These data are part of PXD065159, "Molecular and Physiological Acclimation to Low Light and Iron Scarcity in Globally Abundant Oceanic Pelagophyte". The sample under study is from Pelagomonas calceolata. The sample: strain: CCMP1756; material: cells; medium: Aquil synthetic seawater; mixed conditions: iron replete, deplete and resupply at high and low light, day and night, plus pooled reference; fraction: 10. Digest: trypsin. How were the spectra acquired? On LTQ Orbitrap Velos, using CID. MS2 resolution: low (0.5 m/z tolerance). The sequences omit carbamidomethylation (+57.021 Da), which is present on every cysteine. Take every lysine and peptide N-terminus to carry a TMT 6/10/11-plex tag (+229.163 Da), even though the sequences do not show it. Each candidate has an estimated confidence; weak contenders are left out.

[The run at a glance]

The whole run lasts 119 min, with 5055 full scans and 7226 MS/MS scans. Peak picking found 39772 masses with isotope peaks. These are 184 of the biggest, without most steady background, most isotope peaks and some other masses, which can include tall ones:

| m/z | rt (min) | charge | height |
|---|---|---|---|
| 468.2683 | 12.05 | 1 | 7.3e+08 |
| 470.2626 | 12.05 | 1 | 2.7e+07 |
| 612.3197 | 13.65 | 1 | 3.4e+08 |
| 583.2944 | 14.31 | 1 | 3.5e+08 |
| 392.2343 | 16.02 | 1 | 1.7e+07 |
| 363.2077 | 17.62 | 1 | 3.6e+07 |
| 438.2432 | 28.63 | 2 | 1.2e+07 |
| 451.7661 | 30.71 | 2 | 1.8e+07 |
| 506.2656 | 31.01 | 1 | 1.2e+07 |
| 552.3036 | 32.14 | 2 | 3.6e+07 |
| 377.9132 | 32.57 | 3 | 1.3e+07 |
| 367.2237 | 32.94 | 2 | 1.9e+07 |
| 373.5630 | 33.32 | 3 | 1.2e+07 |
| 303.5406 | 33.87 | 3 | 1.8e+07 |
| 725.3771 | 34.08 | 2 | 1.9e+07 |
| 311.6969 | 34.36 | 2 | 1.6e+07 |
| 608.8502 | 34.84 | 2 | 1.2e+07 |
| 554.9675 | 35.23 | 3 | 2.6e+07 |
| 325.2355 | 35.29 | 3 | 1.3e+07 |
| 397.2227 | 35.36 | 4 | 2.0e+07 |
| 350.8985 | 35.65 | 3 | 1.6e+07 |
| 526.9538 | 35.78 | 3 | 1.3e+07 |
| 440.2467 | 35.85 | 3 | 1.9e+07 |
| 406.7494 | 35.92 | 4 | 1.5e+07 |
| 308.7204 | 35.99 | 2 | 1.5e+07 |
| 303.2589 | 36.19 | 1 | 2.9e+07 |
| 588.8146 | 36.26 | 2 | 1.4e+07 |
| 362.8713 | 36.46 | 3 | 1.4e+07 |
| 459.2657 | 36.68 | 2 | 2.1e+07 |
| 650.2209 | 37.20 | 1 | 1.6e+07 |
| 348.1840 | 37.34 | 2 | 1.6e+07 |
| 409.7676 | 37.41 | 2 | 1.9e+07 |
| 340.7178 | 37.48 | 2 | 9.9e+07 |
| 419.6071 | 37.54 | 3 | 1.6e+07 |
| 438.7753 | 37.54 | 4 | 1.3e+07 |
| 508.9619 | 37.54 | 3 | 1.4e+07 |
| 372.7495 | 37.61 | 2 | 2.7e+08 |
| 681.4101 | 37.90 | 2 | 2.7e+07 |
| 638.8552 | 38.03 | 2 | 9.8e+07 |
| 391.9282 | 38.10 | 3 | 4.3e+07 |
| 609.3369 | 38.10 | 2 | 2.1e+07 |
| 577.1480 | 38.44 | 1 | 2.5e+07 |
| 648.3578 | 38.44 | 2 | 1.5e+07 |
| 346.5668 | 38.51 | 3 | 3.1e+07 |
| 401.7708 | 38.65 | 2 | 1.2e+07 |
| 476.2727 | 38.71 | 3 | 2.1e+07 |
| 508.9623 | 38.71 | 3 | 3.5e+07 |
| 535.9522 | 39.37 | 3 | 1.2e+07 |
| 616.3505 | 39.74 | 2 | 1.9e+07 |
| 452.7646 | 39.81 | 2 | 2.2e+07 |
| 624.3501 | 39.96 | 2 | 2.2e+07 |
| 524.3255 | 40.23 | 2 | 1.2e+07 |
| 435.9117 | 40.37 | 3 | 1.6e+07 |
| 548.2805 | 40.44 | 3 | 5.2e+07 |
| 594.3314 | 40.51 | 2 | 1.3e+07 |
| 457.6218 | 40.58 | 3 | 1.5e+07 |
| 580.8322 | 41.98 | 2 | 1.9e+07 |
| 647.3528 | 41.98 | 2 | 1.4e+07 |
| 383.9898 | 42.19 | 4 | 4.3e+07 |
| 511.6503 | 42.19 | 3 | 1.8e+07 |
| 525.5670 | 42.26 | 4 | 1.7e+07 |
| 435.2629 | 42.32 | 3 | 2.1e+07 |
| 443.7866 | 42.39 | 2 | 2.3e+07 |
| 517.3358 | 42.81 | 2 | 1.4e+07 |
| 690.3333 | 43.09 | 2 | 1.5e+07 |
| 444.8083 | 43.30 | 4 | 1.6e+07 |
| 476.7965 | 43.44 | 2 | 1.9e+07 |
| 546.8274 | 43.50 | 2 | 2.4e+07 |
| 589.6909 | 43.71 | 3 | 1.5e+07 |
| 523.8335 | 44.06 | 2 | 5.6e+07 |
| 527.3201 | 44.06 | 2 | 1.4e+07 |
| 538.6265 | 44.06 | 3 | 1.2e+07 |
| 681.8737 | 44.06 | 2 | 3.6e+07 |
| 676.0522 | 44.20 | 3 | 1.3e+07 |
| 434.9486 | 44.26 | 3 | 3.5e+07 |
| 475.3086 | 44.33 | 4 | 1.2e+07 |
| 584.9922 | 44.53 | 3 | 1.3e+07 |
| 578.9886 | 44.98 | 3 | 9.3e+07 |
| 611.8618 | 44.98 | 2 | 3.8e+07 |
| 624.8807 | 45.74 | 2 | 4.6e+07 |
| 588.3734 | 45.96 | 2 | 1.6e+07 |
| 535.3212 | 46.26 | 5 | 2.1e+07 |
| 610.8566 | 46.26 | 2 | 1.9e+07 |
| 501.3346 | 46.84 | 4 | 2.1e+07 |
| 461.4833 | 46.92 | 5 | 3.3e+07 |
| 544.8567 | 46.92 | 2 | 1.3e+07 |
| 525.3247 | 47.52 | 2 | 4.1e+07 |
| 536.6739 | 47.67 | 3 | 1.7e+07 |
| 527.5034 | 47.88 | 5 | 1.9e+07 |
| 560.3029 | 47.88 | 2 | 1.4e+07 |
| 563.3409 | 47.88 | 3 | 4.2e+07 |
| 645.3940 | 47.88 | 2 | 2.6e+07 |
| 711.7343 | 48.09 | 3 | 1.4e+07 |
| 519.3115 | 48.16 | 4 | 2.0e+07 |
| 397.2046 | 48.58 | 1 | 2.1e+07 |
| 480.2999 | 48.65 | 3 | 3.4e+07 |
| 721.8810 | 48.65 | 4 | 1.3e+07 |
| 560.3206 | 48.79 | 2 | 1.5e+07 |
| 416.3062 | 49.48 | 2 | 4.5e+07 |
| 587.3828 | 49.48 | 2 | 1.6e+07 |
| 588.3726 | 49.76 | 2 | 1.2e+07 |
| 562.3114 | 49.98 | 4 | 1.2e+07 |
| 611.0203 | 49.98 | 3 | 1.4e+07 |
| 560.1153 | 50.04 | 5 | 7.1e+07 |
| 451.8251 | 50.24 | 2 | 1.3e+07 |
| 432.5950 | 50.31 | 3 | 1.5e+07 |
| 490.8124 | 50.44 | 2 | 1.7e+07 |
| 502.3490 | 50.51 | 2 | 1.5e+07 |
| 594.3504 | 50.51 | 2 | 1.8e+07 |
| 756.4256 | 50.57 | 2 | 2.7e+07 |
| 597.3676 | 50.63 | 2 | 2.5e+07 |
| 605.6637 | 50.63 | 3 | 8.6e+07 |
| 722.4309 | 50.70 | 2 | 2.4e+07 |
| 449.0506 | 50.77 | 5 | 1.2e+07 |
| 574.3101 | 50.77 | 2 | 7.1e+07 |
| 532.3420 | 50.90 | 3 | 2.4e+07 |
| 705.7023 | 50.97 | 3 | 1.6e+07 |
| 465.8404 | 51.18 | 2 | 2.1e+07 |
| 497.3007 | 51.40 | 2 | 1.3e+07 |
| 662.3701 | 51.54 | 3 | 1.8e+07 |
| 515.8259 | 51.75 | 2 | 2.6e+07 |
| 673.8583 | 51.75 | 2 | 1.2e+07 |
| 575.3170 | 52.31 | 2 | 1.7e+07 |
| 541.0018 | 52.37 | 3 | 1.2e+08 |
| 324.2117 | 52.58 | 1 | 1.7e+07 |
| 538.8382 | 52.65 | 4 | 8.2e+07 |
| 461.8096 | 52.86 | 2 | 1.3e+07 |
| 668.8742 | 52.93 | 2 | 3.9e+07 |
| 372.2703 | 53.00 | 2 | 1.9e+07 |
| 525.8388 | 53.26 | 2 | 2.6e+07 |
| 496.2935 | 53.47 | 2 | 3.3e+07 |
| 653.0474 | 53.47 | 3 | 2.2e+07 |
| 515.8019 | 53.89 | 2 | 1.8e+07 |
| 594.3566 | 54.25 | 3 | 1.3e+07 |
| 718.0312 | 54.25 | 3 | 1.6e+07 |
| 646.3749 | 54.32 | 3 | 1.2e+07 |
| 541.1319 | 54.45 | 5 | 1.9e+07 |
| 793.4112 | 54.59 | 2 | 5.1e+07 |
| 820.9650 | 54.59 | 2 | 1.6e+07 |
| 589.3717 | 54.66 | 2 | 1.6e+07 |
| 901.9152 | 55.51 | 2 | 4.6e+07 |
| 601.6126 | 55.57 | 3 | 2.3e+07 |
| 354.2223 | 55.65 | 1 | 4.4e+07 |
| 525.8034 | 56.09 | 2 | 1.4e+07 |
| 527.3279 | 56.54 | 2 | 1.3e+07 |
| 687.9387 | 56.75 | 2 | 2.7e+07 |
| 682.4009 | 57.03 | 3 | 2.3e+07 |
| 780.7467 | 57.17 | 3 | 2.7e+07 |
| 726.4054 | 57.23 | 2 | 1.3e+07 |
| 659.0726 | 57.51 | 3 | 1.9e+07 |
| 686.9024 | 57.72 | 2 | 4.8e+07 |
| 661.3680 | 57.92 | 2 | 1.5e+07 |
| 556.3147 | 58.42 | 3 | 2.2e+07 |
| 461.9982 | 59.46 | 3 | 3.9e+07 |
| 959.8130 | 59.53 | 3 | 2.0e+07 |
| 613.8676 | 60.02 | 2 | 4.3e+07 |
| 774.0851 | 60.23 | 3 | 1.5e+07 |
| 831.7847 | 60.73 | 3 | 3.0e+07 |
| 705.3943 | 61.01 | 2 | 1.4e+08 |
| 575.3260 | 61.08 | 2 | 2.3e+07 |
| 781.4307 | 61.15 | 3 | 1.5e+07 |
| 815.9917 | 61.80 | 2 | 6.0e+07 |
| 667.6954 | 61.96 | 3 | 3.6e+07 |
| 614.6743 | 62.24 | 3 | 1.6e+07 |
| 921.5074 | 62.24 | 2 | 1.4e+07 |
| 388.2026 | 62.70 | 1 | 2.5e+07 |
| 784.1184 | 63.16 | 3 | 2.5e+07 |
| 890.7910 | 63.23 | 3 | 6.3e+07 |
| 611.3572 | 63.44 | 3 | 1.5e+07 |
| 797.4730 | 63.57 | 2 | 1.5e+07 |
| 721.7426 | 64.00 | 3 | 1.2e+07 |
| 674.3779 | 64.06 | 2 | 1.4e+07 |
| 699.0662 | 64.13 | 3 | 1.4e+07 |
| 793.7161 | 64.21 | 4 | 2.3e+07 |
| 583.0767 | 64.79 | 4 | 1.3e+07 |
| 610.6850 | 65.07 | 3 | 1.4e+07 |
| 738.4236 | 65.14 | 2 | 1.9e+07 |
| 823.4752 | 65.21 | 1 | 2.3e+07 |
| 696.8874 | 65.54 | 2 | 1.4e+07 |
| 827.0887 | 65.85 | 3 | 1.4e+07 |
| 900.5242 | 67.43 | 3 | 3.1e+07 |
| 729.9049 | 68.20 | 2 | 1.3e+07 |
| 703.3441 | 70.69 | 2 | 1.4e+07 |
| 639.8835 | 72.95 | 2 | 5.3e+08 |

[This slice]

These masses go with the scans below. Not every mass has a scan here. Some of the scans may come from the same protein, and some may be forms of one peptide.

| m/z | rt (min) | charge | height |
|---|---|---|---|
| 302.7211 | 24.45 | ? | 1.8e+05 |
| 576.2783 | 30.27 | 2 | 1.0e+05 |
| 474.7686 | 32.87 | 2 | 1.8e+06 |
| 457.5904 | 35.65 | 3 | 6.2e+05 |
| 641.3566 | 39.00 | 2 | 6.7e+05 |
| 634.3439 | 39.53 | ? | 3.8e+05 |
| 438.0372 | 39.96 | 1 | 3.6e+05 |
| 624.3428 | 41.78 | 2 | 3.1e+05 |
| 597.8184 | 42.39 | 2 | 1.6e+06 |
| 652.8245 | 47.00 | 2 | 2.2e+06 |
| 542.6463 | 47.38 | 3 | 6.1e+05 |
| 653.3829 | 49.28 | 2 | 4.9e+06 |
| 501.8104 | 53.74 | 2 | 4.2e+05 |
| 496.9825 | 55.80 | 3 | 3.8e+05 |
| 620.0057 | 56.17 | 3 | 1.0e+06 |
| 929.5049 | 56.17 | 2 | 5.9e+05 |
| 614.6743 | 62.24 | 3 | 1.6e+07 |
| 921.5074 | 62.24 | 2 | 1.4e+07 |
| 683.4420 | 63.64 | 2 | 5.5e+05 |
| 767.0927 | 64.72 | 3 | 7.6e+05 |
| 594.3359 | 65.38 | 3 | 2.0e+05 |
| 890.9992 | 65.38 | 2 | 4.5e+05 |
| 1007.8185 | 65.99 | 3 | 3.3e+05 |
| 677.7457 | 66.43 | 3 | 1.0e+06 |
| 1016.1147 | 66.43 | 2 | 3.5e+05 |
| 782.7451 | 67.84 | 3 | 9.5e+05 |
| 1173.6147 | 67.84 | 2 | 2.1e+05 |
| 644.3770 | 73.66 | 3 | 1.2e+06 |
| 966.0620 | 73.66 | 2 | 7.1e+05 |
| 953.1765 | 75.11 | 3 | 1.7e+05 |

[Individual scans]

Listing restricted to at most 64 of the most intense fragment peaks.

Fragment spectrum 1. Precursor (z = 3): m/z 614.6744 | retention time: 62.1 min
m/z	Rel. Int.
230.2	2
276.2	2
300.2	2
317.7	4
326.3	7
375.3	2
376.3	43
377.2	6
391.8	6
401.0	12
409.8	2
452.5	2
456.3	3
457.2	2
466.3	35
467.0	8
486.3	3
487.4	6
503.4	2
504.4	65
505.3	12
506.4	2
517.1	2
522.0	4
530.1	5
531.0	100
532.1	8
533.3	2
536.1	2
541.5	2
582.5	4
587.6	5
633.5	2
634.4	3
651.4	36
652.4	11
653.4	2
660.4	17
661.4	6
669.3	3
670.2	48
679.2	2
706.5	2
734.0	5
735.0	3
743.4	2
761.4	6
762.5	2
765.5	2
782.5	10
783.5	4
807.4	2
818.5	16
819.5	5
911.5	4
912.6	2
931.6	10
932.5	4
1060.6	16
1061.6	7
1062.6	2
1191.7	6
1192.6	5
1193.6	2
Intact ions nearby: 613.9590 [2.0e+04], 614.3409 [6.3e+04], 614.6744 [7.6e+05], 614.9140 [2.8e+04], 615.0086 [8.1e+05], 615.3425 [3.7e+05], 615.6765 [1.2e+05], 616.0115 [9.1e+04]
Interpretation: ETTVTGIEMFQK [high]
Protein: Elongation factor Tu, chloroplastic (PCAL00307_LOCUS3160, A0A7S3ZMN2)
Matched peaks:
376.3 y1
504.4 y2
651.4 y3
326.3 y3^2
782.5 y4
391.8 y4^2
911.5 y5
456.3 y5^2
541.5 y7^2
660.4 b4
761.4 b5
818.5 b6
931.6 b7
466.3 b7^2
1060.6 b8
531.0 b8^2
1191.7 b9
670.2 b10^2
486.3 y2-H2O
487.4 y2-NH3
634.4 y3-NH3
401.0 b6-H2O^2
522.0 b8-H2O^2
377.2 y1 13C
505.3 y2 13C
652.4 y3 13C
661.4 b4 13C
762.5 b5 13C
783.5 y4 13C
819.5 b6 13C
912.6 y5 13C
932.5 b7 13C
1061.6 b8 13C
1192.6 b9 13C

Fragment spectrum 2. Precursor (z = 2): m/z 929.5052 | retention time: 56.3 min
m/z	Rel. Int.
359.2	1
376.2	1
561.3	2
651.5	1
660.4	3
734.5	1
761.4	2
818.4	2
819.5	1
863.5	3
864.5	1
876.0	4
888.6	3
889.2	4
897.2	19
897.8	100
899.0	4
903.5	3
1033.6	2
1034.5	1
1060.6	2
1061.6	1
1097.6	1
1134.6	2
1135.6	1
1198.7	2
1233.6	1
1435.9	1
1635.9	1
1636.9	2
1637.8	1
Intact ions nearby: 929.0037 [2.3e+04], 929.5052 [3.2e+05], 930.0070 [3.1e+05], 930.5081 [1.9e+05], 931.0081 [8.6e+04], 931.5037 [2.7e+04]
Against scan 1, the neutral mass is about 15.99 Da heavier. Recurring here: scan 1's b4, b5, b6, b8 and y3.
Interpretation: ETTVTGIEM[+15.9949]FQK [fairly high]
Protein: Elongation factor Tu, chloroplastic (PCAL00307_LOCUS3160, A0A7S3ZMN2)
Matched peaks:
651.5 y3
1198.7 y8
561.3 b3
660.4 b4
761.4 b5
818.4 b6
1060.6 b8
903.5 a7
819.5 b6 13C
1061.6 b8 13C

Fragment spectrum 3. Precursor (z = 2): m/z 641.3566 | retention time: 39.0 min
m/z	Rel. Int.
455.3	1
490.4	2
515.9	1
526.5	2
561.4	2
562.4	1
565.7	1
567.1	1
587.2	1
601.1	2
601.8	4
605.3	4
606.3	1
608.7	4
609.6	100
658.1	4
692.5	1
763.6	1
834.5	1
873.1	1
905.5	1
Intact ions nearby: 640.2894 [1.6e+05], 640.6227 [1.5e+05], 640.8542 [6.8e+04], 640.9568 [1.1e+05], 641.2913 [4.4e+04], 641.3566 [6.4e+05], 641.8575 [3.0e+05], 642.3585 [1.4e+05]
Interpretation: M[+15.9949]AAAMAGGK [fairly high]
Protein: 40S ribosomal protein S25 (PCAL00307_LOCUS22558, A0A6U1KXX3)
Matched peaks:
490.4 y3

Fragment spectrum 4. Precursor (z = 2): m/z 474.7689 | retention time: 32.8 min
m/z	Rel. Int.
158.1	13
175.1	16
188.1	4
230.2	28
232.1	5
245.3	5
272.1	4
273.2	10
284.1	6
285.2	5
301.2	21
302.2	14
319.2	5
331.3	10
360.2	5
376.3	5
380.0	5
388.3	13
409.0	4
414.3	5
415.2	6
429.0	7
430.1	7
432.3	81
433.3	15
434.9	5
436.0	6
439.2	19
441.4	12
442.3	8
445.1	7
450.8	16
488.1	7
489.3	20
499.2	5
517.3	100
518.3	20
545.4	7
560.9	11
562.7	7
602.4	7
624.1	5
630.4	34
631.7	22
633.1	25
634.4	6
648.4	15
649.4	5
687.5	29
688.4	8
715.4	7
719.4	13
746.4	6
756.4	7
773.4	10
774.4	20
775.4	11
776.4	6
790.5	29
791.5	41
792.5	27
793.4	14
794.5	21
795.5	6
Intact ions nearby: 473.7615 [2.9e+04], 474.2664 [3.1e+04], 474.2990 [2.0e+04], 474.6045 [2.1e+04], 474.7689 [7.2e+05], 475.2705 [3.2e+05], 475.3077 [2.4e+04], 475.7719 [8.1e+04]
Interpretation: ASEIGSR [high]
Protein: Ran-GTPase activating protein 1 C-terminal domain-containing protein (PECAL_1P10100, A0A8J2SF92)
Matched peaks:
175.1 y1
319.2 y3
432.3 y4
648.4 y6
301.2 b1
388.3 b2
517.3 b3
630.4 b4
687.5 b5
774.4 b6
414.3 y4-H2O
415.2 y4-NH3
499.2 b3-H2O
756.4 b6-H2O
273.2 a1
360.2 a2
489.3 a3
602.4 a4
746.4 a6
433.3 y4 13C
518.3 b3 13C
649.4 y6 13C
688.4 b5 13C
775.4 b6 13C

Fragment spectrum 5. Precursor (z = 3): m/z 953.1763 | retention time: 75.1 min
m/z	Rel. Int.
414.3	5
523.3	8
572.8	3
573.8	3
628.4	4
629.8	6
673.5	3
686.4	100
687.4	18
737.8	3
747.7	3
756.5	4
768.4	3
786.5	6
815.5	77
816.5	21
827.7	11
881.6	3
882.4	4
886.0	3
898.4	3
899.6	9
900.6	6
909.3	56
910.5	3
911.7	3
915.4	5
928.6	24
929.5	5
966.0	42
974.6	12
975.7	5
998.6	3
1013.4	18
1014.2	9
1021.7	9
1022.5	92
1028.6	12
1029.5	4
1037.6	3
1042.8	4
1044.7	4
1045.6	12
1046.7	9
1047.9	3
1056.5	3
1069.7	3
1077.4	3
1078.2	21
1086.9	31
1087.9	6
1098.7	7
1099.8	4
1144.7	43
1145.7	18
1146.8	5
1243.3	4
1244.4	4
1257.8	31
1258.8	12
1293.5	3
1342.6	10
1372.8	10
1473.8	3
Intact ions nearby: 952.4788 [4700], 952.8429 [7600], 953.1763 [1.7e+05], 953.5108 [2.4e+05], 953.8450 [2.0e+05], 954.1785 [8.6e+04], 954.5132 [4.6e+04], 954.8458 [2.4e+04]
Interpretation: ALVDQAFAVLDTDGNGIIEPSEVVR [high]
Protein: EF-hand domain-containing protein (PECAL_3P10180, A0A8J2WX70)
Matched peaks:
686.4 y6
815.5 y7
928.6 y8
1098.7 y10
414.3 b2
628.4 b4
756.5 b5
827.7 b6
974.6 b7
1045.6 b8
1144.7 b9
1257.8 b10
1372.8 b11
1473.8 b12
909.3 b16^2
966.0 b17^2
1022.5 b18^2
1086.9 b19^2
1243.3 b22^2
1342.6 b24^2
1028.6 b8-NH3
1013.4 b18-H2O^2
687.4 y6 13C
816.5 y7 13C
929.5 y8 13C
975.7 b7 13C
1029.5 b8-NH3 13C
1046.7 b8 13C
1099.8 y10 13C
1145.7 b9 13C
1258.8 b10 13C

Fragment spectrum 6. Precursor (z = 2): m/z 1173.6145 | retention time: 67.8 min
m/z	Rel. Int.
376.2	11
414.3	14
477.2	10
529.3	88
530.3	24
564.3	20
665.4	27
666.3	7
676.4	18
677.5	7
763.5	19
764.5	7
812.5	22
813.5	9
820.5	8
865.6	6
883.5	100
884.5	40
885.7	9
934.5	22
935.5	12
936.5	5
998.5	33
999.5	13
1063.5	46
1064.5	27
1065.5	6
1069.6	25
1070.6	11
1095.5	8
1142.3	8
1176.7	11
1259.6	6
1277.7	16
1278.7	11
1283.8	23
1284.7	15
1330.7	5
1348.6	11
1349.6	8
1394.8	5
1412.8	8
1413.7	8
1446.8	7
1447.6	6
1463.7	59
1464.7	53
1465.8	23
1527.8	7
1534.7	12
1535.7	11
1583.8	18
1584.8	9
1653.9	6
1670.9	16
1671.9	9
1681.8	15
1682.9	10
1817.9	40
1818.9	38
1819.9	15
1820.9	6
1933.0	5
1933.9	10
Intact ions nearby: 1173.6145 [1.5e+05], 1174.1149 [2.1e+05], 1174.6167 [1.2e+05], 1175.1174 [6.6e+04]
Interpretation: ALDFSGNELTADAFTSTK [high]
Protein: Ran-GTPase activating protein 1 C-terminal domain-containing protein (PECAL_1P10100, A0A8J2SF92)
Matched peaks:
376.2 y1
477.2 y2
564.3 y3
665.4 y4
812.5 y5
883.5 y6
998.5 y7
1069.6 y8
1283.8 y10
1412.8 y11
1583.8 y13
1670.9 y14
1817.9 y15
1933.0 y16
414.3 b2
529.3 b3
676.4 b4
763.5 b5
820.5 b6
934.5 b7
1063.5 b8
1176.7 b9
1277.7 b10
1348.6 b11
1463.7 b12
1534.7 b13
1681.8 b14
865.6 y6-H2O
1394.8 y11-H2O
1259.6 b10-H2O
1330.7 b11-H2O
1446.8 b12-NH3
530.3 b3 13C
666.3 y4 13C
677.5 b4 13C
764.5 b5 13C
813.5 y5 13C
884.5 y6 13C
935.5 b7 13C
999.5 y7 13C
1064.5 b8 13C
1070.6 y8 13C
1278.7 b10 13C
1284.7 y10 13C
1349.6 b11 13C
1413.7 y11 13C
1447.6 b12-NH3 13C
1464.7 b12 13C
1535.7 b13 13C
1584.8 y13 13C
1671.9 y14 13C
1682.9 b14 13C
1818.9 y15 13C

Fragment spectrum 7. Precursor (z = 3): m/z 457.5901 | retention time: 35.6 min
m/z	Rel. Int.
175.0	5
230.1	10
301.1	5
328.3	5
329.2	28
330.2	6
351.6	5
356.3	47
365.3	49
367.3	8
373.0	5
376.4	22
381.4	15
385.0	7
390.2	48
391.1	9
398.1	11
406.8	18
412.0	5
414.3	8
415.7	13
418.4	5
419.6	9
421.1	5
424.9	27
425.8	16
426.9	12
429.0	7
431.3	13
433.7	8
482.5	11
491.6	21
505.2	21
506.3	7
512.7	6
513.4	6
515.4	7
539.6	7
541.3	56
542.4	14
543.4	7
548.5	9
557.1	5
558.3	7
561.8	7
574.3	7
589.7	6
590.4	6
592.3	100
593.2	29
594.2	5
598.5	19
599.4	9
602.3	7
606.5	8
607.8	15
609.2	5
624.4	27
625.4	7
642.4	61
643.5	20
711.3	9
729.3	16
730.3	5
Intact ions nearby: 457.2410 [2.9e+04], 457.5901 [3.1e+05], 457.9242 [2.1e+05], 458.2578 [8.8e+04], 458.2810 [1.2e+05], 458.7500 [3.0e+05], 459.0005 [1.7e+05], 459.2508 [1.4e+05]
Interpretation: VLVTHSDNTR [high]
Protein: EF-hand domain-containing protein (PECAL_3P10180, A0A8J2WX70)
Matched peaks:
175.0 y1
390.2 y3
505.2 y4
592.3 y5
729.3 y6
365.3 y6^2
415.7 y7^2
329.2 b1
541.3 b3
642.4 b4
433.7 b6^2
548.5 b8^2
574.3 y5-H2O
711.3 y6-H2O
356.3 y6-H2O^2
406.8 y7-H2O^2
624.4 b4-H2O
381.4 b5-H2O^2
424.9 b6-H2O^2
482.5 b7-H2O^2
414.3 a2
391.1 y3 13C
506.3 y4 13C
542.4 b3 13C
593.2 y5 13C
625.4 b4-H2O 13C
643.5 b4 13C
730.3 y6 13C

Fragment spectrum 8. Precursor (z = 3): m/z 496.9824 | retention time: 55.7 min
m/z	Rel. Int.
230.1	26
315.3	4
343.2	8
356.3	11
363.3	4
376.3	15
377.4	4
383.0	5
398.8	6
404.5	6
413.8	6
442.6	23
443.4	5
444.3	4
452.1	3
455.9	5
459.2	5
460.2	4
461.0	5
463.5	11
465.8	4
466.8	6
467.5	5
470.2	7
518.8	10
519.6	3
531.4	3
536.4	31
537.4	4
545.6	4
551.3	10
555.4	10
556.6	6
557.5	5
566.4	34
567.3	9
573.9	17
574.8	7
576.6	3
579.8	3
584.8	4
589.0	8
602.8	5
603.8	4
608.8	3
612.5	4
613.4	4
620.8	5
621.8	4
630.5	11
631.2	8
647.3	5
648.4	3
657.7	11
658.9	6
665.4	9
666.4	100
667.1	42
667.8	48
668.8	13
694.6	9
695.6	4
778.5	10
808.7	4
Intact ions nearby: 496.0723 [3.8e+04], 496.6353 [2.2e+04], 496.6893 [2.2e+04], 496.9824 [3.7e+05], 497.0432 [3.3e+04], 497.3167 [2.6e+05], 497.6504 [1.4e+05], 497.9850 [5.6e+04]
Interpretation: IVLRLECK [high]
Protein: 60S ribosomal protein L44 (PECAL_2P29550, A0A8J2SNQ2)
Matched peaks:
376.3 y1
536.4 y2
665.4 y3
778.5 y4
573.9 y7^2
343.2 b1
555.4 b3
356.3 b4^2
647.3 y3-H2O
315.3 a1
377.4 y1 13C

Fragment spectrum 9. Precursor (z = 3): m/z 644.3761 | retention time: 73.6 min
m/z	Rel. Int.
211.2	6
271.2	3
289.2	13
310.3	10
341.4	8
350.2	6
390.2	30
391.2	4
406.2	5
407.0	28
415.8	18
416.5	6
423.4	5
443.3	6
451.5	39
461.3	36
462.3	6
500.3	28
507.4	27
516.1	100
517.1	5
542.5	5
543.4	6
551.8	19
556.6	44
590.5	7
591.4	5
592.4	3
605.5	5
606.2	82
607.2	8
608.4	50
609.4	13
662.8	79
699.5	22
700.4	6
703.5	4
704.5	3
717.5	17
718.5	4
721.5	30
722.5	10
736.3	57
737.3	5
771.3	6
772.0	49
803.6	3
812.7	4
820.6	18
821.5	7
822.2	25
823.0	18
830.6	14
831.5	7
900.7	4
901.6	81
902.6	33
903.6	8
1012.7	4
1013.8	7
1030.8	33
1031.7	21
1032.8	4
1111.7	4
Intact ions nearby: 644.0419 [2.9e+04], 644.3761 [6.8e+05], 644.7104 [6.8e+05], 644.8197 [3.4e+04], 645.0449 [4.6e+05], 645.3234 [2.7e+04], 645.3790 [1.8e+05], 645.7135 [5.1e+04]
Interpretation: ALESSLAPIVIFATNR [high]
Protein: RuvB-like helicase (PCAL00307_LOCUS21831, A0A7S4A7V5)
Matched peaks:
289.2 y2
390.2 y3
461.3 y4
608.4 y5
721.5 y6
820.6 y7
1030.8 y9
516.1 y9^2
551.8 y10^2
543.4 b3
717.5 b5
830.6 b6
901.6 b7
451.5 b7^2
1111.7 b9
556.6 b9^2
606.2 b10^2
662.8 b11^2
736.3 b12^2
822.2 b14^2
271.2 y2-H2O
443.3 y4-H2O
590.5 y5-H2O
703.5 y6-H2O
803.6 y7-NH3
1012.7 y9-H2O
542.5 y10-H2O^2
699.5 b5-H2O
391.2 y3 13C
462.3 y4 13C
609.4 y5 13C
700.4 b5-H2O 13C
718.5 b5 13C
722.5 y6 13C
821.5 y7 13C
831.5 b6 13C
902.6 b7 13C
1031.7 y9 13C

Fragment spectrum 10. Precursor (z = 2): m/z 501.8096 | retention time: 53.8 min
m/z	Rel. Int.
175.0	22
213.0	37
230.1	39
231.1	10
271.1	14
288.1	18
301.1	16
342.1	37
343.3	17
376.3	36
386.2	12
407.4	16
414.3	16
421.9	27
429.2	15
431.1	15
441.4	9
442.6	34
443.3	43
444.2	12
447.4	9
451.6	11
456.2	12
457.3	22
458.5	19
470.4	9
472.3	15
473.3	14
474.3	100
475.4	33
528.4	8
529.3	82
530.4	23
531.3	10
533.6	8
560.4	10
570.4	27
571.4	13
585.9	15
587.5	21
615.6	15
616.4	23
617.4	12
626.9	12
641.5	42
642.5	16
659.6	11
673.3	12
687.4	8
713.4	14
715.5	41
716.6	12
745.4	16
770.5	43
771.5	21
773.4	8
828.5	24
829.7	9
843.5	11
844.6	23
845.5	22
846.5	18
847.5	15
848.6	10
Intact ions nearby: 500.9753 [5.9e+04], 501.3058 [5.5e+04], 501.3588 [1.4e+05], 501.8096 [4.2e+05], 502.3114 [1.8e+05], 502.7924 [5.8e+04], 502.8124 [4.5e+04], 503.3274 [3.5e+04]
Interpretation: ALDSVLR [fairly high]
Protein: peptidylprolyl isomerase (PCAL00307_LOCUS21591, A0A7S4A7P2)
Matched peaks:
175.0 y1
288.1 y2
474.3 y4
301.1 b1
414.3 b2
529.3 b3
616.4 b4
715.5 b5
828.5 b6
457.3 y4-NH3
687.4 a5
475.4 y4 13C
530.4 b3 13C
617.4 b4 13C
716.6 b5 13C
829.7 b6 13C

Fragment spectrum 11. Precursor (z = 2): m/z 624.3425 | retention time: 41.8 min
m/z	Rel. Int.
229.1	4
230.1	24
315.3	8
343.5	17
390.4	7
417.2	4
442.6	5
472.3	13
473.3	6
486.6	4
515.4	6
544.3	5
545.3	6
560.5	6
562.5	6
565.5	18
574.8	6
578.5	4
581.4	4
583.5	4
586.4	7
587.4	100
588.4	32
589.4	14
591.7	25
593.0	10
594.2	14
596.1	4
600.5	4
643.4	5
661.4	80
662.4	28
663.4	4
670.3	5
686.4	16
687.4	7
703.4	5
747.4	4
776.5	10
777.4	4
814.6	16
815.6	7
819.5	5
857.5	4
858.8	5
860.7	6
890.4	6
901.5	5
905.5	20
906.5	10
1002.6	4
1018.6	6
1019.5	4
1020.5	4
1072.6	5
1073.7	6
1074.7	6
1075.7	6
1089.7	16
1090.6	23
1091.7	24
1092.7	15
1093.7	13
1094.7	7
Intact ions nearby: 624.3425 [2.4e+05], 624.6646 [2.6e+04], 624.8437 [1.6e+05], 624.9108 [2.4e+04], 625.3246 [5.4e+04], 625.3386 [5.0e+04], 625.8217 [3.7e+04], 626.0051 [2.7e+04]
Interpretation: IEDVQSTAR [high]
Protein: RuvB-like helicase (PCAL00307_LOCUS21831, A0A7S4A7V5)
Matched peaks:
661.4 y6
776.5 y7
905.5 y8
343.5 b1
472.3 b2
587.4 b3
686.4 b4
814.6 b5
901.5 b6
1002.6 b7
1073.7 b8
417.2 y4-NH3
544.3 y5-H2O
545.3 y5-NH3
643.4 y6-H2O
315.3 a1
473.3 b2 13C
588.4 b3 13C
662.4 y6 13C
687.4 b4 13C
777.4 y7 13C
815.6 b5 13C
906.5 y8 13C

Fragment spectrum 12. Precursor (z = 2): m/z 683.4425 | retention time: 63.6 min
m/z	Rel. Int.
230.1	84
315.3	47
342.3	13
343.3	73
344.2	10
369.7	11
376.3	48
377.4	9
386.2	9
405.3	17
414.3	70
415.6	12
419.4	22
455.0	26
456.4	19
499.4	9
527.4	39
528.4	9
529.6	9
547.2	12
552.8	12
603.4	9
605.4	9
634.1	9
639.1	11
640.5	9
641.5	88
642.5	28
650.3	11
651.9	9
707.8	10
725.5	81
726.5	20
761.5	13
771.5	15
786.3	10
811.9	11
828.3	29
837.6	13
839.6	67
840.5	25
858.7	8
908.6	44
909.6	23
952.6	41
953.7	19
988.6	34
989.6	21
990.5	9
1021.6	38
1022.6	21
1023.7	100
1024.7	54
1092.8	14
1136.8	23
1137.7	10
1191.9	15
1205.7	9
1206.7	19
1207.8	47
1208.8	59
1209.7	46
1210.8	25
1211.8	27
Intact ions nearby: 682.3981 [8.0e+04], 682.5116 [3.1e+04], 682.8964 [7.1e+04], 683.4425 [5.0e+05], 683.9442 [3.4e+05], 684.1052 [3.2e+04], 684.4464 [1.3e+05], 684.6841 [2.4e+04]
Interpretation: IAINPVAIAVR [high]
Protein: B box-type domain-containing protein (PECAL_1P15180, A0A8J2WQT3)
Matched peaks:
725.5 y7
839.6 y8
952.6 y9
1023.7 y10
343.3 b1
414.3 b2
527.4 b3
641.5 b4
837.6 b6
908.6 b7
1021.6 b8
1092.8 b9
1191.9 b10
315.3 a1
499.4 a3
528.4 b3 13C
642.5 b4 13C
726.5 y7 13C
840.5 y8 13C
909.6 b7 13C
953.7 y9 13C
1022.6 b8 13C
1024.7 y10 13C

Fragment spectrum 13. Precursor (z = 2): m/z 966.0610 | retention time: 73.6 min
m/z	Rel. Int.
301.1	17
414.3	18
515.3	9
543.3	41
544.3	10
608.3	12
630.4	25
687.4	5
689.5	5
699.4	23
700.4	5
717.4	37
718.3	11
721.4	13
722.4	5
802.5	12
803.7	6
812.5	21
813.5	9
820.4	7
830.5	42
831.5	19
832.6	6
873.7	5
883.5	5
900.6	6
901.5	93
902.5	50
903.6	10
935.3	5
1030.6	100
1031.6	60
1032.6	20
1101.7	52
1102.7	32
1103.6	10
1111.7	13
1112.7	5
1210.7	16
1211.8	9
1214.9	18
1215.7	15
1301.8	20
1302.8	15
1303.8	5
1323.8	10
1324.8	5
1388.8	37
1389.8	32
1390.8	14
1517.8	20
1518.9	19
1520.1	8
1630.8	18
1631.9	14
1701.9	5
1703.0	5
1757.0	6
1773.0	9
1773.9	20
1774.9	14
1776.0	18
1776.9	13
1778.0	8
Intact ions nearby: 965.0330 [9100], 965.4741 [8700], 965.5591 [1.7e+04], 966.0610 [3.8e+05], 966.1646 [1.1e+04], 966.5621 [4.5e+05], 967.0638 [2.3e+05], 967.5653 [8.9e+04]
Same neutral mass as scan 9, in a different charge state and at about the same time. The peaks in common include that scan's b5, b6, b7, b9, y5, y6, y7 and y9.
Interpretation: ALESSLAPIVIFATNR [high]
Protein: RuvB-like helicase (PCAL00307_LOCUS21831, A0A7S4A7V5)
Matched peaks:
608.3 y5
721.4 y6
820.4 y7
1030.6 y9
1101.7 y10
1214.9 y11
1301.8 y12
1388.8 y13
1517.8 y14
1630.8 y15
301.1 b1
414.3 b2
543.3 b3
630.4 b4
717.4 b5
830.5 b6
901.5 b7
1111.7 b9
1210.7 b10
1323.8 b11
1757.0 b15
699.4 b5-H2O
812.5 b6-H2O
883.5 b7-H2O
515.3 a3
689.5 a5
802.5 a6
873.7 a7
544.3 b3 13C
718.3 b5 13C
722.4 y6 13C
813.5 b6-H2O 13C
831.5 b6 13C
902.5 b7 13C
1031.6 y9 13C
1102.7 y10 13C
1112.7 b9 13C
1211.8 b10 13C
1215.7 y11 13C
1302.8 y12 13C
1324.8 b11 13C
1389.8 y13 13C
1518.9 y14 13C
1631.9 y15 13C

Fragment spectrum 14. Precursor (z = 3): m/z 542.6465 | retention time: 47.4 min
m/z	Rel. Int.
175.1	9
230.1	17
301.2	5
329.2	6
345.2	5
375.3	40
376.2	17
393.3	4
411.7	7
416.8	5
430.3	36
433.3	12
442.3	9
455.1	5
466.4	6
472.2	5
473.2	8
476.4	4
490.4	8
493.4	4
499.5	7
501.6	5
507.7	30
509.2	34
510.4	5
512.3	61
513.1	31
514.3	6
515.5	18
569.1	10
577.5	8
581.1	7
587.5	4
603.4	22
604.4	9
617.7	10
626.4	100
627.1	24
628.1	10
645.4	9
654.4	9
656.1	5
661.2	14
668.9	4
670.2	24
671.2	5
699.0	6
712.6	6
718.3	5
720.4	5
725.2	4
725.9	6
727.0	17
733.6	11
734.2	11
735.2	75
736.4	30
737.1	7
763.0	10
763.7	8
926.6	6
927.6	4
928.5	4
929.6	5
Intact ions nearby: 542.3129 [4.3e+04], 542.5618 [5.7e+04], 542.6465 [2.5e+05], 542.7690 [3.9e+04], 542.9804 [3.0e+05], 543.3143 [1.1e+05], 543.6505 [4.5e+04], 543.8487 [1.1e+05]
Interpretation: YKASDIDSLR [high]
Protein: Uncharacterized protein (PECAL_3P07350, A0A8J2X1U1)
Matched peaks:
175.1 y1
375.3 y3
490.4 y4
603.4 y5
718.3 y6
393.3 b1
512.3 b5^2
569.1 b6^2
626.4 b7^2
670.2 b8^2
472.2 y4-H2O
473.2 y4-NH3
733.6 b2-NH3
604.4 y5 13C

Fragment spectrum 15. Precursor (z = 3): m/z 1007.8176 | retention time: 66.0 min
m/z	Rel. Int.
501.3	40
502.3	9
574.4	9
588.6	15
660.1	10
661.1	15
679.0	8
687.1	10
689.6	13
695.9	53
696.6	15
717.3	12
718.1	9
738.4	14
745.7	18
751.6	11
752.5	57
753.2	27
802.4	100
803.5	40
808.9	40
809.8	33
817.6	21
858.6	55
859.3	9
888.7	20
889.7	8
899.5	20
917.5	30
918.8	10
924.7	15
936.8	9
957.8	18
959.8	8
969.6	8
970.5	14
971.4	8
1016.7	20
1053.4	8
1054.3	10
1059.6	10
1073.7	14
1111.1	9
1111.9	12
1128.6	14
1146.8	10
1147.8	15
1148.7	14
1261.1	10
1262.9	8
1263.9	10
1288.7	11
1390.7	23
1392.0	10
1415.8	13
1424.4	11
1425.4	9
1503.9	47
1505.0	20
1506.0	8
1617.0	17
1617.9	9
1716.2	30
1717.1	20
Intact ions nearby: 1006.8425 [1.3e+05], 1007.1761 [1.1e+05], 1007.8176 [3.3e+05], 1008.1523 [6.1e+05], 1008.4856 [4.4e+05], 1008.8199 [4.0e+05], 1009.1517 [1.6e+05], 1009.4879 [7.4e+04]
Interpretation: NMITGAAQMDGAILVCSAADGPM[+15.9949]PQTR [high]
Protein: Elongation factor Tu, chloroplastic (PCAL00307_LOCUS3160, A0A7S3ZMN2)
Matched peaks:
501.3 y4
745.7 y6
802.4 y7
917.5 y8
1059.6 y10
1146.8 y11
588.6 b3
689.6 b4
817.6 b6
888.7 b7
1016.7 b8
1147.8 b9
1262.9 b10
1390.7 b12
695.9 b12^2
1503.9 b13
752.5 b13^2
1617.0 b14
808.9 b14^2
1716.2 b15
858.6 b15^2
1053.4 b19^2
1261.1 b23^2
1424.4 b26^2
899.5 y8-H2O
970.5 y9-H2O
1128.6 y11-H2O
1288.7 y12-H2O
502.3 y4 13C
803.5 y7 13C
889.7 b7 13C
971.4 y9-H2O 13C
1505.0 b13 13C
1617.9 b14 13C
1717.1 b15 13C

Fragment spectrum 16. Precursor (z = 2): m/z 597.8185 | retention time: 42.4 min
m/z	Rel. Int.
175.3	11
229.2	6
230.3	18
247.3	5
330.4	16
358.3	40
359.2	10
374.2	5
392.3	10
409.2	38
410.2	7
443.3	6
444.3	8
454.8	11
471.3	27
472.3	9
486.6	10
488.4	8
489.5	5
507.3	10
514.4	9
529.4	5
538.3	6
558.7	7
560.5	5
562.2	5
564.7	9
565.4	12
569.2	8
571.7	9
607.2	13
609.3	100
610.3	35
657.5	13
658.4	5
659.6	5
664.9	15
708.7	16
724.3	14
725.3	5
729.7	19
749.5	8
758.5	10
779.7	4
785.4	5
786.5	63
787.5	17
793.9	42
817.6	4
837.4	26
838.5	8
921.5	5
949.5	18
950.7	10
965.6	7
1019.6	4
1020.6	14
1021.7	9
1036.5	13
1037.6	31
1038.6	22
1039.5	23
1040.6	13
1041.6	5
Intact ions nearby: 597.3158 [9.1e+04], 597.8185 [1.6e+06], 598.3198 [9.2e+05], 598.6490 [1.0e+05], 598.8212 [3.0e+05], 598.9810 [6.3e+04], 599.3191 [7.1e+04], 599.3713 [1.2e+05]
Interpretation: QLDAEYAR [high]
Protein: Uncharacterized protein (PCAL00307_LOCUS19219, A0A7S4A4W5)
Matched peaks:
175.3 y1
409.2 y3
538.3 y4
609.3 y5
724.3 y6
837.4 y7
358.3 b1
471.3 b2
657.5 b4
786.5 b5
949.5 b6
1020.6 b7
229.2 y2-NH3
392.3 y3-NH3
569.2 b3-NH3
330.4 a1
443.3 a2
758.5 a5
921.5 a6
359.2 b1 13C
410.2 y3 13C
472.3 b2 13C
610.3 y5 13C
658.4 b4 13C
725.3 y6 13C
787.5 b5 13C
838.5 y7 13C
950.7 b6 13C
1021.7 b7 13C

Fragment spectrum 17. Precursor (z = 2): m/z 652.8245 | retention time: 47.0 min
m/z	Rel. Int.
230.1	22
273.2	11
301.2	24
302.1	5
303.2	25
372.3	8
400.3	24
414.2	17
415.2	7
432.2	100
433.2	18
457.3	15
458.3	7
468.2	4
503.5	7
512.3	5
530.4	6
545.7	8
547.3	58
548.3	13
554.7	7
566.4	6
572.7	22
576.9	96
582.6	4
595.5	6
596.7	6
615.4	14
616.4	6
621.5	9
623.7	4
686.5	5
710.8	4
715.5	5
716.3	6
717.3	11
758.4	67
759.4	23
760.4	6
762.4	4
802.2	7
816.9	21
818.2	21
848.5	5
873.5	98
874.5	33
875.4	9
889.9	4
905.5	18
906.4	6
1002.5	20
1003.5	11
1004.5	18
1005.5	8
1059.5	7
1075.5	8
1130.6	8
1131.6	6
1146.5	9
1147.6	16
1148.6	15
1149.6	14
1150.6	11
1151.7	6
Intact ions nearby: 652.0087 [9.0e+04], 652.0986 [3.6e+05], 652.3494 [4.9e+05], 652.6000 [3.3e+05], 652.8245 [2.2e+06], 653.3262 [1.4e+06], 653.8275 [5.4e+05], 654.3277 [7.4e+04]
Interpretation: AVGWDDEGAR [high]
Protein: Malate dehydrogenase (PECAL_2P29950, A0A8J2SMG9)
Matched peaks:
303.2 y3
432.2 y4
547.3 y5
848.5 y7
905.5 y8
1004.5 y9
301.2 b1
400.3 b2
457.3 b3
758.4 b5
873.5 b6
1002.5 b7
1059.5 b8
1130.6 b9
414.2 y4-H2O
273.2 a1
372.3 a2
615.4 a4
433.2 y4 13C
548.3 y5 13C
759.4 b5 13C
874.5 b6 13C
906.4 y8 13C
1003.5 b7 13C
1005.5 y9 13C
1131.6 b9 13C

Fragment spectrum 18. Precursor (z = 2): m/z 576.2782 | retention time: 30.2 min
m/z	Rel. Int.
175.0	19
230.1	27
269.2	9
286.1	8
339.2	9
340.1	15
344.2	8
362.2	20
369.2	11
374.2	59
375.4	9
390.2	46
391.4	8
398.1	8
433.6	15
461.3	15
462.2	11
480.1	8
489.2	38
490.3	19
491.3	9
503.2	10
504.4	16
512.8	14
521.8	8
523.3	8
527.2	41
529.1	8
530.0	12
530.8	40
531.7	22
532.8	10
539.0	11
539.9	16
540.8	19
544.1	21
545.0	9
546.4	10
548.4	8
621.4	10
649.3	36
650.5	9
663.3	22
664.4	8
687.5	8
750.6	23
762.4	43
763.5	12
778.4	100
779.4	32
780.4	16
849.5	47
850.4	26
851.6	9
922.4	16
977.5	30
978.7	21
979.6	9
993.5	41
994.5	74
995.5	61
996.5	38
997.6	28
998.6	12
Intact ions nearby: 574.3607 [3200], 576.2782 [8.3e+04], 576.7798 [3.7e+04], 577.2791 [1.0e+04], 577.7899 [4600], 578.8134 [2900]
Interpretation: CVCEAQR [high]
Protein: B box-type domain-containing protein (PECAL_1P15180, A0A8J2WQT3)
Matched peaks:
175.0 y1
374.2 y3
503.2 y4
663.3 y5
762.4 y6
390.2 b1
489.2 b2
649.3 b3
778.4 b4
849.5 b5
977.5 b6
286.1 y2-NH3
362.2 a1
461.3 a2
375.4 y3 13C
650.5 b3 13C
664.4 y5 13C
763.5 y6 13C
779.4 b4 13C
850.4 b5 13C
978.7 b6 13C

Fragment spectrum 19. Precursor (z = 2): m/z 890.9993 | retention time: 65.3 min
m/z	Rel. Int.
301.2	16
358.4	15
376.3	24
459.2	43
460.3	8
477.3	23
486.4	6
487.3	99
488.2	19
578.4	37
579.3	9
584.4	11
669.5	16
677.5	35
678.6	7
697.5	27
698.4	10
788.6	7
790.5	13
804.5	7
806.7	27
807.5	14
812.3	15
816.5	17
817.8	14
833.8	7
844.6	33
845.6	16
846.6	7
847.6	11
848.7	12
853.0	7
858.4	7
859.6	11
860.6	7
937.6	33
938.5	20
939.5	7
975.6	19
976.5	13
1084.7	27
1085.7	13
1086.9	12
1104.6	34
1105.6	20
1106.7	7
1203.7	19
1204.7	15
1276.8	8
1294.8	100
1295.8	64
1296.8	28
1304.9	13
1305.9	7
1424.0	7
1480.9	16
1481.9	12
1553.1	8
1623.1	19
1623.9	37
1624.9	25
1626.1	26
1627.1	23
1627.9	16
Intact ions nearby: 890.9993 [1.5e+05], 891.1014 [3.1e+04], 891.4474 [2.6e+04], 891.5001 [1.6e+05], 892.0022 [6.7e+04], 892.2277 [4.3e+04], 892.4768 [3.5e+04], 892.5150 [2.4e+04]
Interpretation: AGEPLFMEVTTK [high]
Protein: Solute-binding protein family 5 domain-containing protein (PECAL_5P13250, A0A8J2X1T1)
Matched peaks:
376.3 y1
477.3 y2
578.4 y3
677.5 y4
806.7 y5
937.6 y6
1084.7 y7
1294.8 y9
1424.0 y10
1480.9 y11
301.2 b1
487.3 b3
584.4 b4
697.5 b5
844.6 b6
975.6 b7
1104.6 b8
1203.7 b9
788.6 y5-H2O
459.2 a3
669.5 a5
816.5 a6
358.4 b2 or y1-H2O
1276.8 y9-H2O or a10
488.2 b3 13C
579.3 y3 13C
678.6 y4 13C
698.4 b5 13C
807.5 y5 13C
845.6 b6 13C
938.5 y6 13C
976.5 b7 13C
1085.7 y7 13C
1105.6 b8 13C
1204.7 b9 13C
1295.8 y9 13C
1481.9 y11 13C

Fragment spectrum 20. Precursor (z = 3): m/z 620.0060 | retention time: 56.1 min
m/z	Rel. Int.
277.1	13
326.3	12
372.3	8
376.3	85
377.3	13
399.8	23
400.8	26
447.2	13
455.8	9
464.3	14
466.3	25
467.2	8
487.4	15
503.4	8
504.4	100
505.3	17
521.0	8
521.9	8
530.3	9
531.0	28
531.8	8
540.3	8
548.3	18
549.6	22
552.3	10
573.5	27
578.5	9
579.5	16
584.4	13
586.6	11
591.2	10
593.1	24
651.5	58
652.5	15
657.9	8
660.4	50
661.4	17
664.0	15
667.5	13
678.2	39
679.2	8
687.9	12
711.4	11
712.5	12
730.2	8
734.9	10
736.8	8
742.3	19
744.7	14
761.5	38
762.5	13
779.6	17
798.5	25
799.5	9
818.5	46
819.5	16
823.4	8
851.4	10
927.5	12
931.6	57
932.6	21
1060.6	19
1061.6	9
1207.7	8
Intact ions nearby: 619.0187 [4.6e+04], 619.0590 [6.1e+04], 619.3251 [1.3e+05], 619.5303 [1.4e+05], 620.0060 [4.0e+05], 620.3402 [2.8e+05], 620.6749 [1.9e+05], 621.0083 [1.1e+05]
The same neutral mass as scan 2, at another charge and at about the same time. The peaks in common include scan 2's b4, b5, b6, b8 and y3.
Interpretation: ETTVTGIEM[+15.9949]FQK [high]
Protein: Elongation factor Tu, chloroplastic (PCAL00307_LOCUS3160, A0A7S3ZMN2)
Matched peaks:
376.3 y1
504.4 y2
651.5 y3
326.3 y3^2
798.5 y4
399.8 y4^2
927.5 y5
464.3 y5^2
521.0 y6^2
549.6 y7^2
660.4 b4
761.5 b5
818.5 b6
931.6 b7
466.3 b7^2
1060.6 b8
531.0 b8^2
1207.7 b9
678.2 b10^2
487.4 y2-NH3
540.3 y7-H2O^2
400.8 b6-H2O^2
521.9 b8-H2O^2
377.3 y1 13C
505.3 y2 13C
652.5 y3 13C
661.4 b4 13C
762.5 b5 13C
799.5 y4 13C
819.5 b6 13C
932.6 b7 13C
1061.6 b8 13C

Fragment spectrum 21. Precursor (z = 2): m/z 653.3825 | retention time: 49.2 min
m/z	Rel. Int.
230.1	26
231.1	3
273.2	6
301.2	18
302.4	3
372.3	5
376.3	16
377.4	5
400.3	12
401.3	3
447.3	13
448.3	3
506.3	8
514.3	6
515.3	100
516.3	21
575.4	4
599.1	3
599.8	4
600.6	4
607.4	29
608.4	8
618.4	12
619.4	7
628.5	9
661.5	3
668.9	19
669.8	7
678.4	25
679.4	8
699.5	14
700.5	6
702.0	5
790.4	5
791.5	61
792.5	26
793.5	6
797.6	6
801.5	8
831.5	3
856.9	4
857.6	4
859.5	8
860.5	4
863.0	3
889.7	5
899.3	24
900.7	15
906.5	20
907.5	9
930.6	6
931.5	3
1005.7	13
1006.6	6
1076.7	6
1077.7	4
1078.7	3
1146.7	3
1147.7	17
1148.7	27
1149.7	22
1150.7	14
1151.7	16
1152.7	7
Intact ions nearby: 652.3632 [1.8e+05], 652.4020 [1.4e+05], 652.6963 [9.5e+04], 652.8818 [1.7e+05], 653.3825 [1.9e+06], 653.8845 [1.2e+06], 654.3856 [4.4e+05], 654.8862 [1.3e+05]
Interpretation: AVDLACAK [high]
Protein: Malate dehydrogenase (PECAL_2P29950, A0A8J2SMG9)
Matched peaks:
376.3 y1
447.3 y2
607.4 y3
678.4 y4
791.5 y5
906.5 y6
1005.7 y7
301.2 b1
400.3 b2
515.3 b3
628.5 b4
699.5 b5
859.5 b6
930.6 b7
273.2 a1
372.3 a2
831.5 a6
377.4 y1 13C
401.3 b2 13C
448.3 y2 13C
516.3 b3 13C
608.4 y3 13C
679.4 y4 13C
700.5 b5 13C
792.5 y5 13C
860.5 b6 13C
907.5 y6 13C
931.5 b7 13C
1006.6 y7 13C

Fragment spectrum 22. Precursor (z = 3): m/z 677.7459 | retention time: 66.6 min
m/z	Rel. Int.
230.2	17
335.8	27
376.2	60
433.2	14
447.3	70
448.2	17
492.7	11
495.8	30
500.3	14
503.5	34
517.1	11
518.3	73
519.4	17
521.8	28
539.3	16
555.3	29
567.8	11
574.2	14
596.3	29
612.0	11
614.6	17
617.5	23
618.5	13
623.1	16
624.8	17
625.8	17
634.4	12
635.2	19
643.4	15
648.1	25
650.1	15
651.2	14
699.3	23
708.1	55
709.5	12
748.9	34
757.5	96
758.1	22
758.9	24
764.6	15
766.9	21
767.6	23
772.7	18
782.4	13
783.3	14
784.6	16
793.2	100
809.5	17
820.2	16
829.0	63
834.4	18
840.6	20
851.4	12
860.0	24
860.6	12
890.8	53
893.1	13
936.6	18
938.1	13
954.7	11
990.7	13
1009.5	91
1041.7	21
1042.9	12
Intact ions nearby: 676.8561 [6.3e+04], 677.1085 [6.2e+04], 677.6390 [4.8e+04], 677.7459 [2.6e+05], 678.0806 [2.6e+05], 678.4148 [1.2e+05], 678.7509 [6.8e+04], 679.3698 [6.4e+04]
Interpretation: IVIITANSPEFVAAK [high]
Protein: Malate dehydrogenase (PECAL_2P29950, A0A8J2SMG9)
Matched peaks:
376.2 y1
447.3 y2
518.3 y3
617.5 y4
764.6 y5
990.7 y7
495.8 y7^2
539.3 y8^2
596.3 y9^2
555.3 b3
840.6 b6
1041.7 b8
521.8 b8^2
634.4 b10^2
708.1 b11^2
757.5 b12^2
793.2 b13^2
500.3 y3-H2O
936.6 b7-H2O
448.2 y2 13C
519.4 y3 13C
618.5 y4 13C
1042.9 b8 13C

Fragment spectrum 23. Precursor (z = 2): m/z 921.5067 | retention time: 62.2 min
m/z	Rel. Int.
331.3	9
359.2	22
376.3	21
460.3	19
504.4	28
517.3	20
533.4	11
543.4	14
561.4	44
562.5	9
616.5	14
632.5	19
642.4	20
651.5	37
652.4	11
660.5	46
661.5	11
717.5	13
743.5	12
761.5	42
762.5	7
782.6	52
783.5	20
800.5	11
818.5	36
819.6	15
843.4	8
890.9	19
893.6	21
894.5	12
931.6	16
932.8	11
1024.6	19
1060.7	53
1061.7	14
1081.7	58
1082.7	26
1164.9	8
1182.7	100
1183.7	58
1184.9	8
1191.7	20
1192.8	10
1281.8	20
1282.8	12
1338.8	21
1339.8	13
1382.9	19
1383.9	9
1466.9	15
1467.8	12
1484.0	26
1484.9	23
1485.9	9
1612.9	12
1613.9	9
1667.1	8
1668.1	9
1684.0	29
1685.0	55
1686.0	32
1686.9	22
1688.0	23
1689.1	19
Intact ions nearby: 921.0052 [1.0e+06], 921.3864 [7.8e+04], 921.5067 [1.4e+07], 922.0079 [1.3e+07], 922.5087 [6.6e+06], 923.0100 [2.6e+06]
Same neutral mass as scan 1, in a different charge state and at about the same time. Shared peaks include scan 1's b6, b7, b8, b9, y1, y2, y3 and y4.
Interpretation: ETTVTGIEMFQK [high]
Protein: Elongation factor Tu, chloroplastic (PCAL00307_LOCUS3160, A0A7S3ZMN2)
Matched peaks:
376.3 y1
504.4 y2
651.5 y3
782.6 y4
1024.6 y6
1081.7 y7
1182.7 y8
1281.8 y9
1382.9 y10
1484.0 y11
359.2 b1
460.3 b2
561.4 b3
660.5 b4
761.5 b5
818.5 b6
931.6 b7
1060.7 b8
1191.7 b9
1338.8 b10
1466.9 b11
893.6 y5-H2O
1164.9 y8-H2O
543.4 b3-H2O
642.4 b4-H2O
743.5 b5-H2O
800.5 b6-H2O
331.3 a1
533.4 a3
632.5 a4
562.5 b3 13C
652.4 y3 13C
661.5 b4 13C
762.5 b5 13C
783.5 y4 13C
819.6 b6 13C
932.8 b7 13C
1061.7 b8 13C
1082.7 y7 13C
1183.7 y8 13C
1192.8 b9 13C
1282.8 y9 13C
1339.8 b10 13C
1383.9 y10 13C
1467.8 b11 13C
1484.9 y11 13C

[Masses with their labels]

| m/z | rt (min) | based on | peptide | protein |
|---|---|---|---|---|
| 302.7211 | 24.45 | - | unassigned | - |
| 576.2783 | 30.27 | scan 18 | CVCEAQR | B box-type domain-containing protein (A0A8J2WQT3) |
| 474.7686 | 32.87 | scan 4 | ASEIGSR | Ran-GTPase activating protein 1 C-terminal domain-containing protein (A0A8J2SF92) |
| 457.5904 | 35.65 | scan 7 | VLVTHSDNTR | EF-hand domain-containing protein (A0A8J2WX70) |
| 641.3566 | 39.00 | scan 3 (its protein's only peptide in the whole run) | M[+15.9949]AAAMAGGK | 40S ribosomal protein S25 (A0A6U1KXX3) (rests on one peptide) |
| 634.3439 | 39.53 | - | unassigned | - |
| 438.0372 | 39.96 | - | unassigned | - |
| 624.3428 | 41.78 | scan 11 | IEDVQSTAR | RuvB-like helicase (A0A7S4A7V5) |
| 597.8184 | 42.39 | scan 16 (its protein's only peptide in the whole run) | QLDAEYAR | Uncharacterized protein (A0A7S4A4W5) (rests on one peptide) |
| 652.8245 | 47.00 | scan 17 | AVGWDDEGAR | Malate dehydrogenase (A0A8J2SMG9) |
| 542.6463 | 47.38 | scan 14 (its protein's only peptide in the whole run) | YKASDIDSLR | Uncharacterized protein (A0A8J2X1U1) (rests on one peptide) |
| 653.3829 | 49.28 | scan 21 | AVDLACAK | Malate dehydrogenase (A0A8J2SMG9) |
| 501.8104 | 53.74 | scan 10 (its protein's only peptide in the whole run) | ALDSVLR | peptidylprolyl isomerase (A0A7S4A7P2) (rests on one peptide) |
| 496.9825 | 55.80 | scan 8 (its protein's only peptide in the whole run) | IVLRLECK | 60S ribosomal protein L44 (A0A8J2SNQ2) (rests on one peptide) |
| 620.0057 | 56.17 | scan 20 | ETTVTGIEM[+15.9949]FQK | Elongation factor Tu, chloroplastic (A0A7S3ZMN2) |
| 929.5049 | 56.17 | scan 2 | ETTVTGIEM[+15.9949]FQK | Elongation factor Tu, chloroplastic (A0A7S3ZMN2) |
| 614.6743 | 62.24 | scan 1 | ETTVTGIEMFQK | Elongation factor Tu, chloroplastic (A0A7S3ZMN2) |
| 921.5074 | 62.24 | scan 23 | ETTVTGIEMFQK | Elongation factor Tu, chloroplastic (A0A7S3ZMN2) |
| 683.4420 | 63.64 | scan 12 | IAINPVAIAVR | B box-type domain-containing protein (A0A8J2WQT3) |
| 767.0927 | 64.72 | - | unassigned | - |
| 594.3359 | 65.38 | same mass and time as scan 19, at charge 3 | AGEPLFMEVTTK | Solute-binding protein family 5 domain-containing protein (A0A8J2X1T1) |
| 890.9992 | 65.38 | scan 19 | AGEPLFMEVTTK | Solute-binding protein family 5 domain-containing protein (A0A8J2X1T1) |
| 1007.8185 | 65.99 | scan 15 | NMITGAAQMDGAILVCSAADGPM[+15.9949]PQTR | Elongation factor Tu, chloroplastic (A0A7S3ZMN2) |
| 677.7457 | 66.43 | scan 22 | IVIITANSPEFVAAK | Malate dehydrogenase (A0A8J2SMG9) |
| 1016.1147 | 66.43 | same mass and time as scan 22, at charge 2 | IVIITANSPEFVAAK | Malate dehydrogenase (A0A8J2SMG9) |
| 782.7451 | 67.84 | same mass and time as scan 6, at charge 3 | ALDFSGNELTADAFTSTK | Ran-GTPase activating protein 1 C-terminal domain-containing protein (A0A8J2SF92) |
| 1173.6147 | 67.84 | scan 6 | ALDFSGNELTADAFTSTK | Ran-GTPase activating protein 1 C-terminal domain-containing protein (A0A8J2SF92) |
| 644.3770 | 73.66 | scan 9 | ALESSLAPIVIFATNR | RuvB-like helicase (A0A7S4A7V5) |
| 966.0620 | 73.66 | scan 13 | ALESSLAPIVIFATNR | RuvB-like helicase (A0A7S4A7V5) |
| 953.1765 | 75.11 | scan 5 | ALVDQAFAVLDTDGNGIIEPSEVVR | EF-hand domain-containing protein (A0A8J2WX70) |

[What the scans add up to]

- Scans 1, 2, 15, 20 and 23: 2 peptides of Elongation factor Tu, chloroplastic (PCAL00307_LOCUS3160, A0A7S3ZMN2). These scans cover residues 33-59 and 205-216 of its 301 residues.
- Scans 4 and 6: 2 peptides of Ran-GTPase activating protein 1 C-terminal domain-containing protein (PECAL_1P10100, A0A8J2SF92). These scans cover residues 289-306 and 352-358 of its 436 residues.
- Scans 5 and 7: 2 peptides of EF-hand domain-containing protein (PECAL_3P10180, A0A8J2WX70). These scans cover residues 553-577 and 1392-1401 of its 1744 residues.
- Scans 9, 11 and 13: 2 peptides of RuvB-like helicase (PCAL00307_LOCUS21831, A0A7S4A7V5). These scans cover residues 3-11 and 319-334 of its 455 residues.
- Scans 12 and 18: 2 peptides of B box-type domain-containing protein (PECAL_1P15180, A0A8J2WQT3). These scans cover residues 636-642 and 1177-1187 of its 2175 residues.
- Scans 17, 21 and 22: 3 peptides of Malate dehydrogenase (PECAL_2P29950, A0A8J2SMG9). These scans cover residues 60-69, 131-138 and 171-185 of its 372 residues.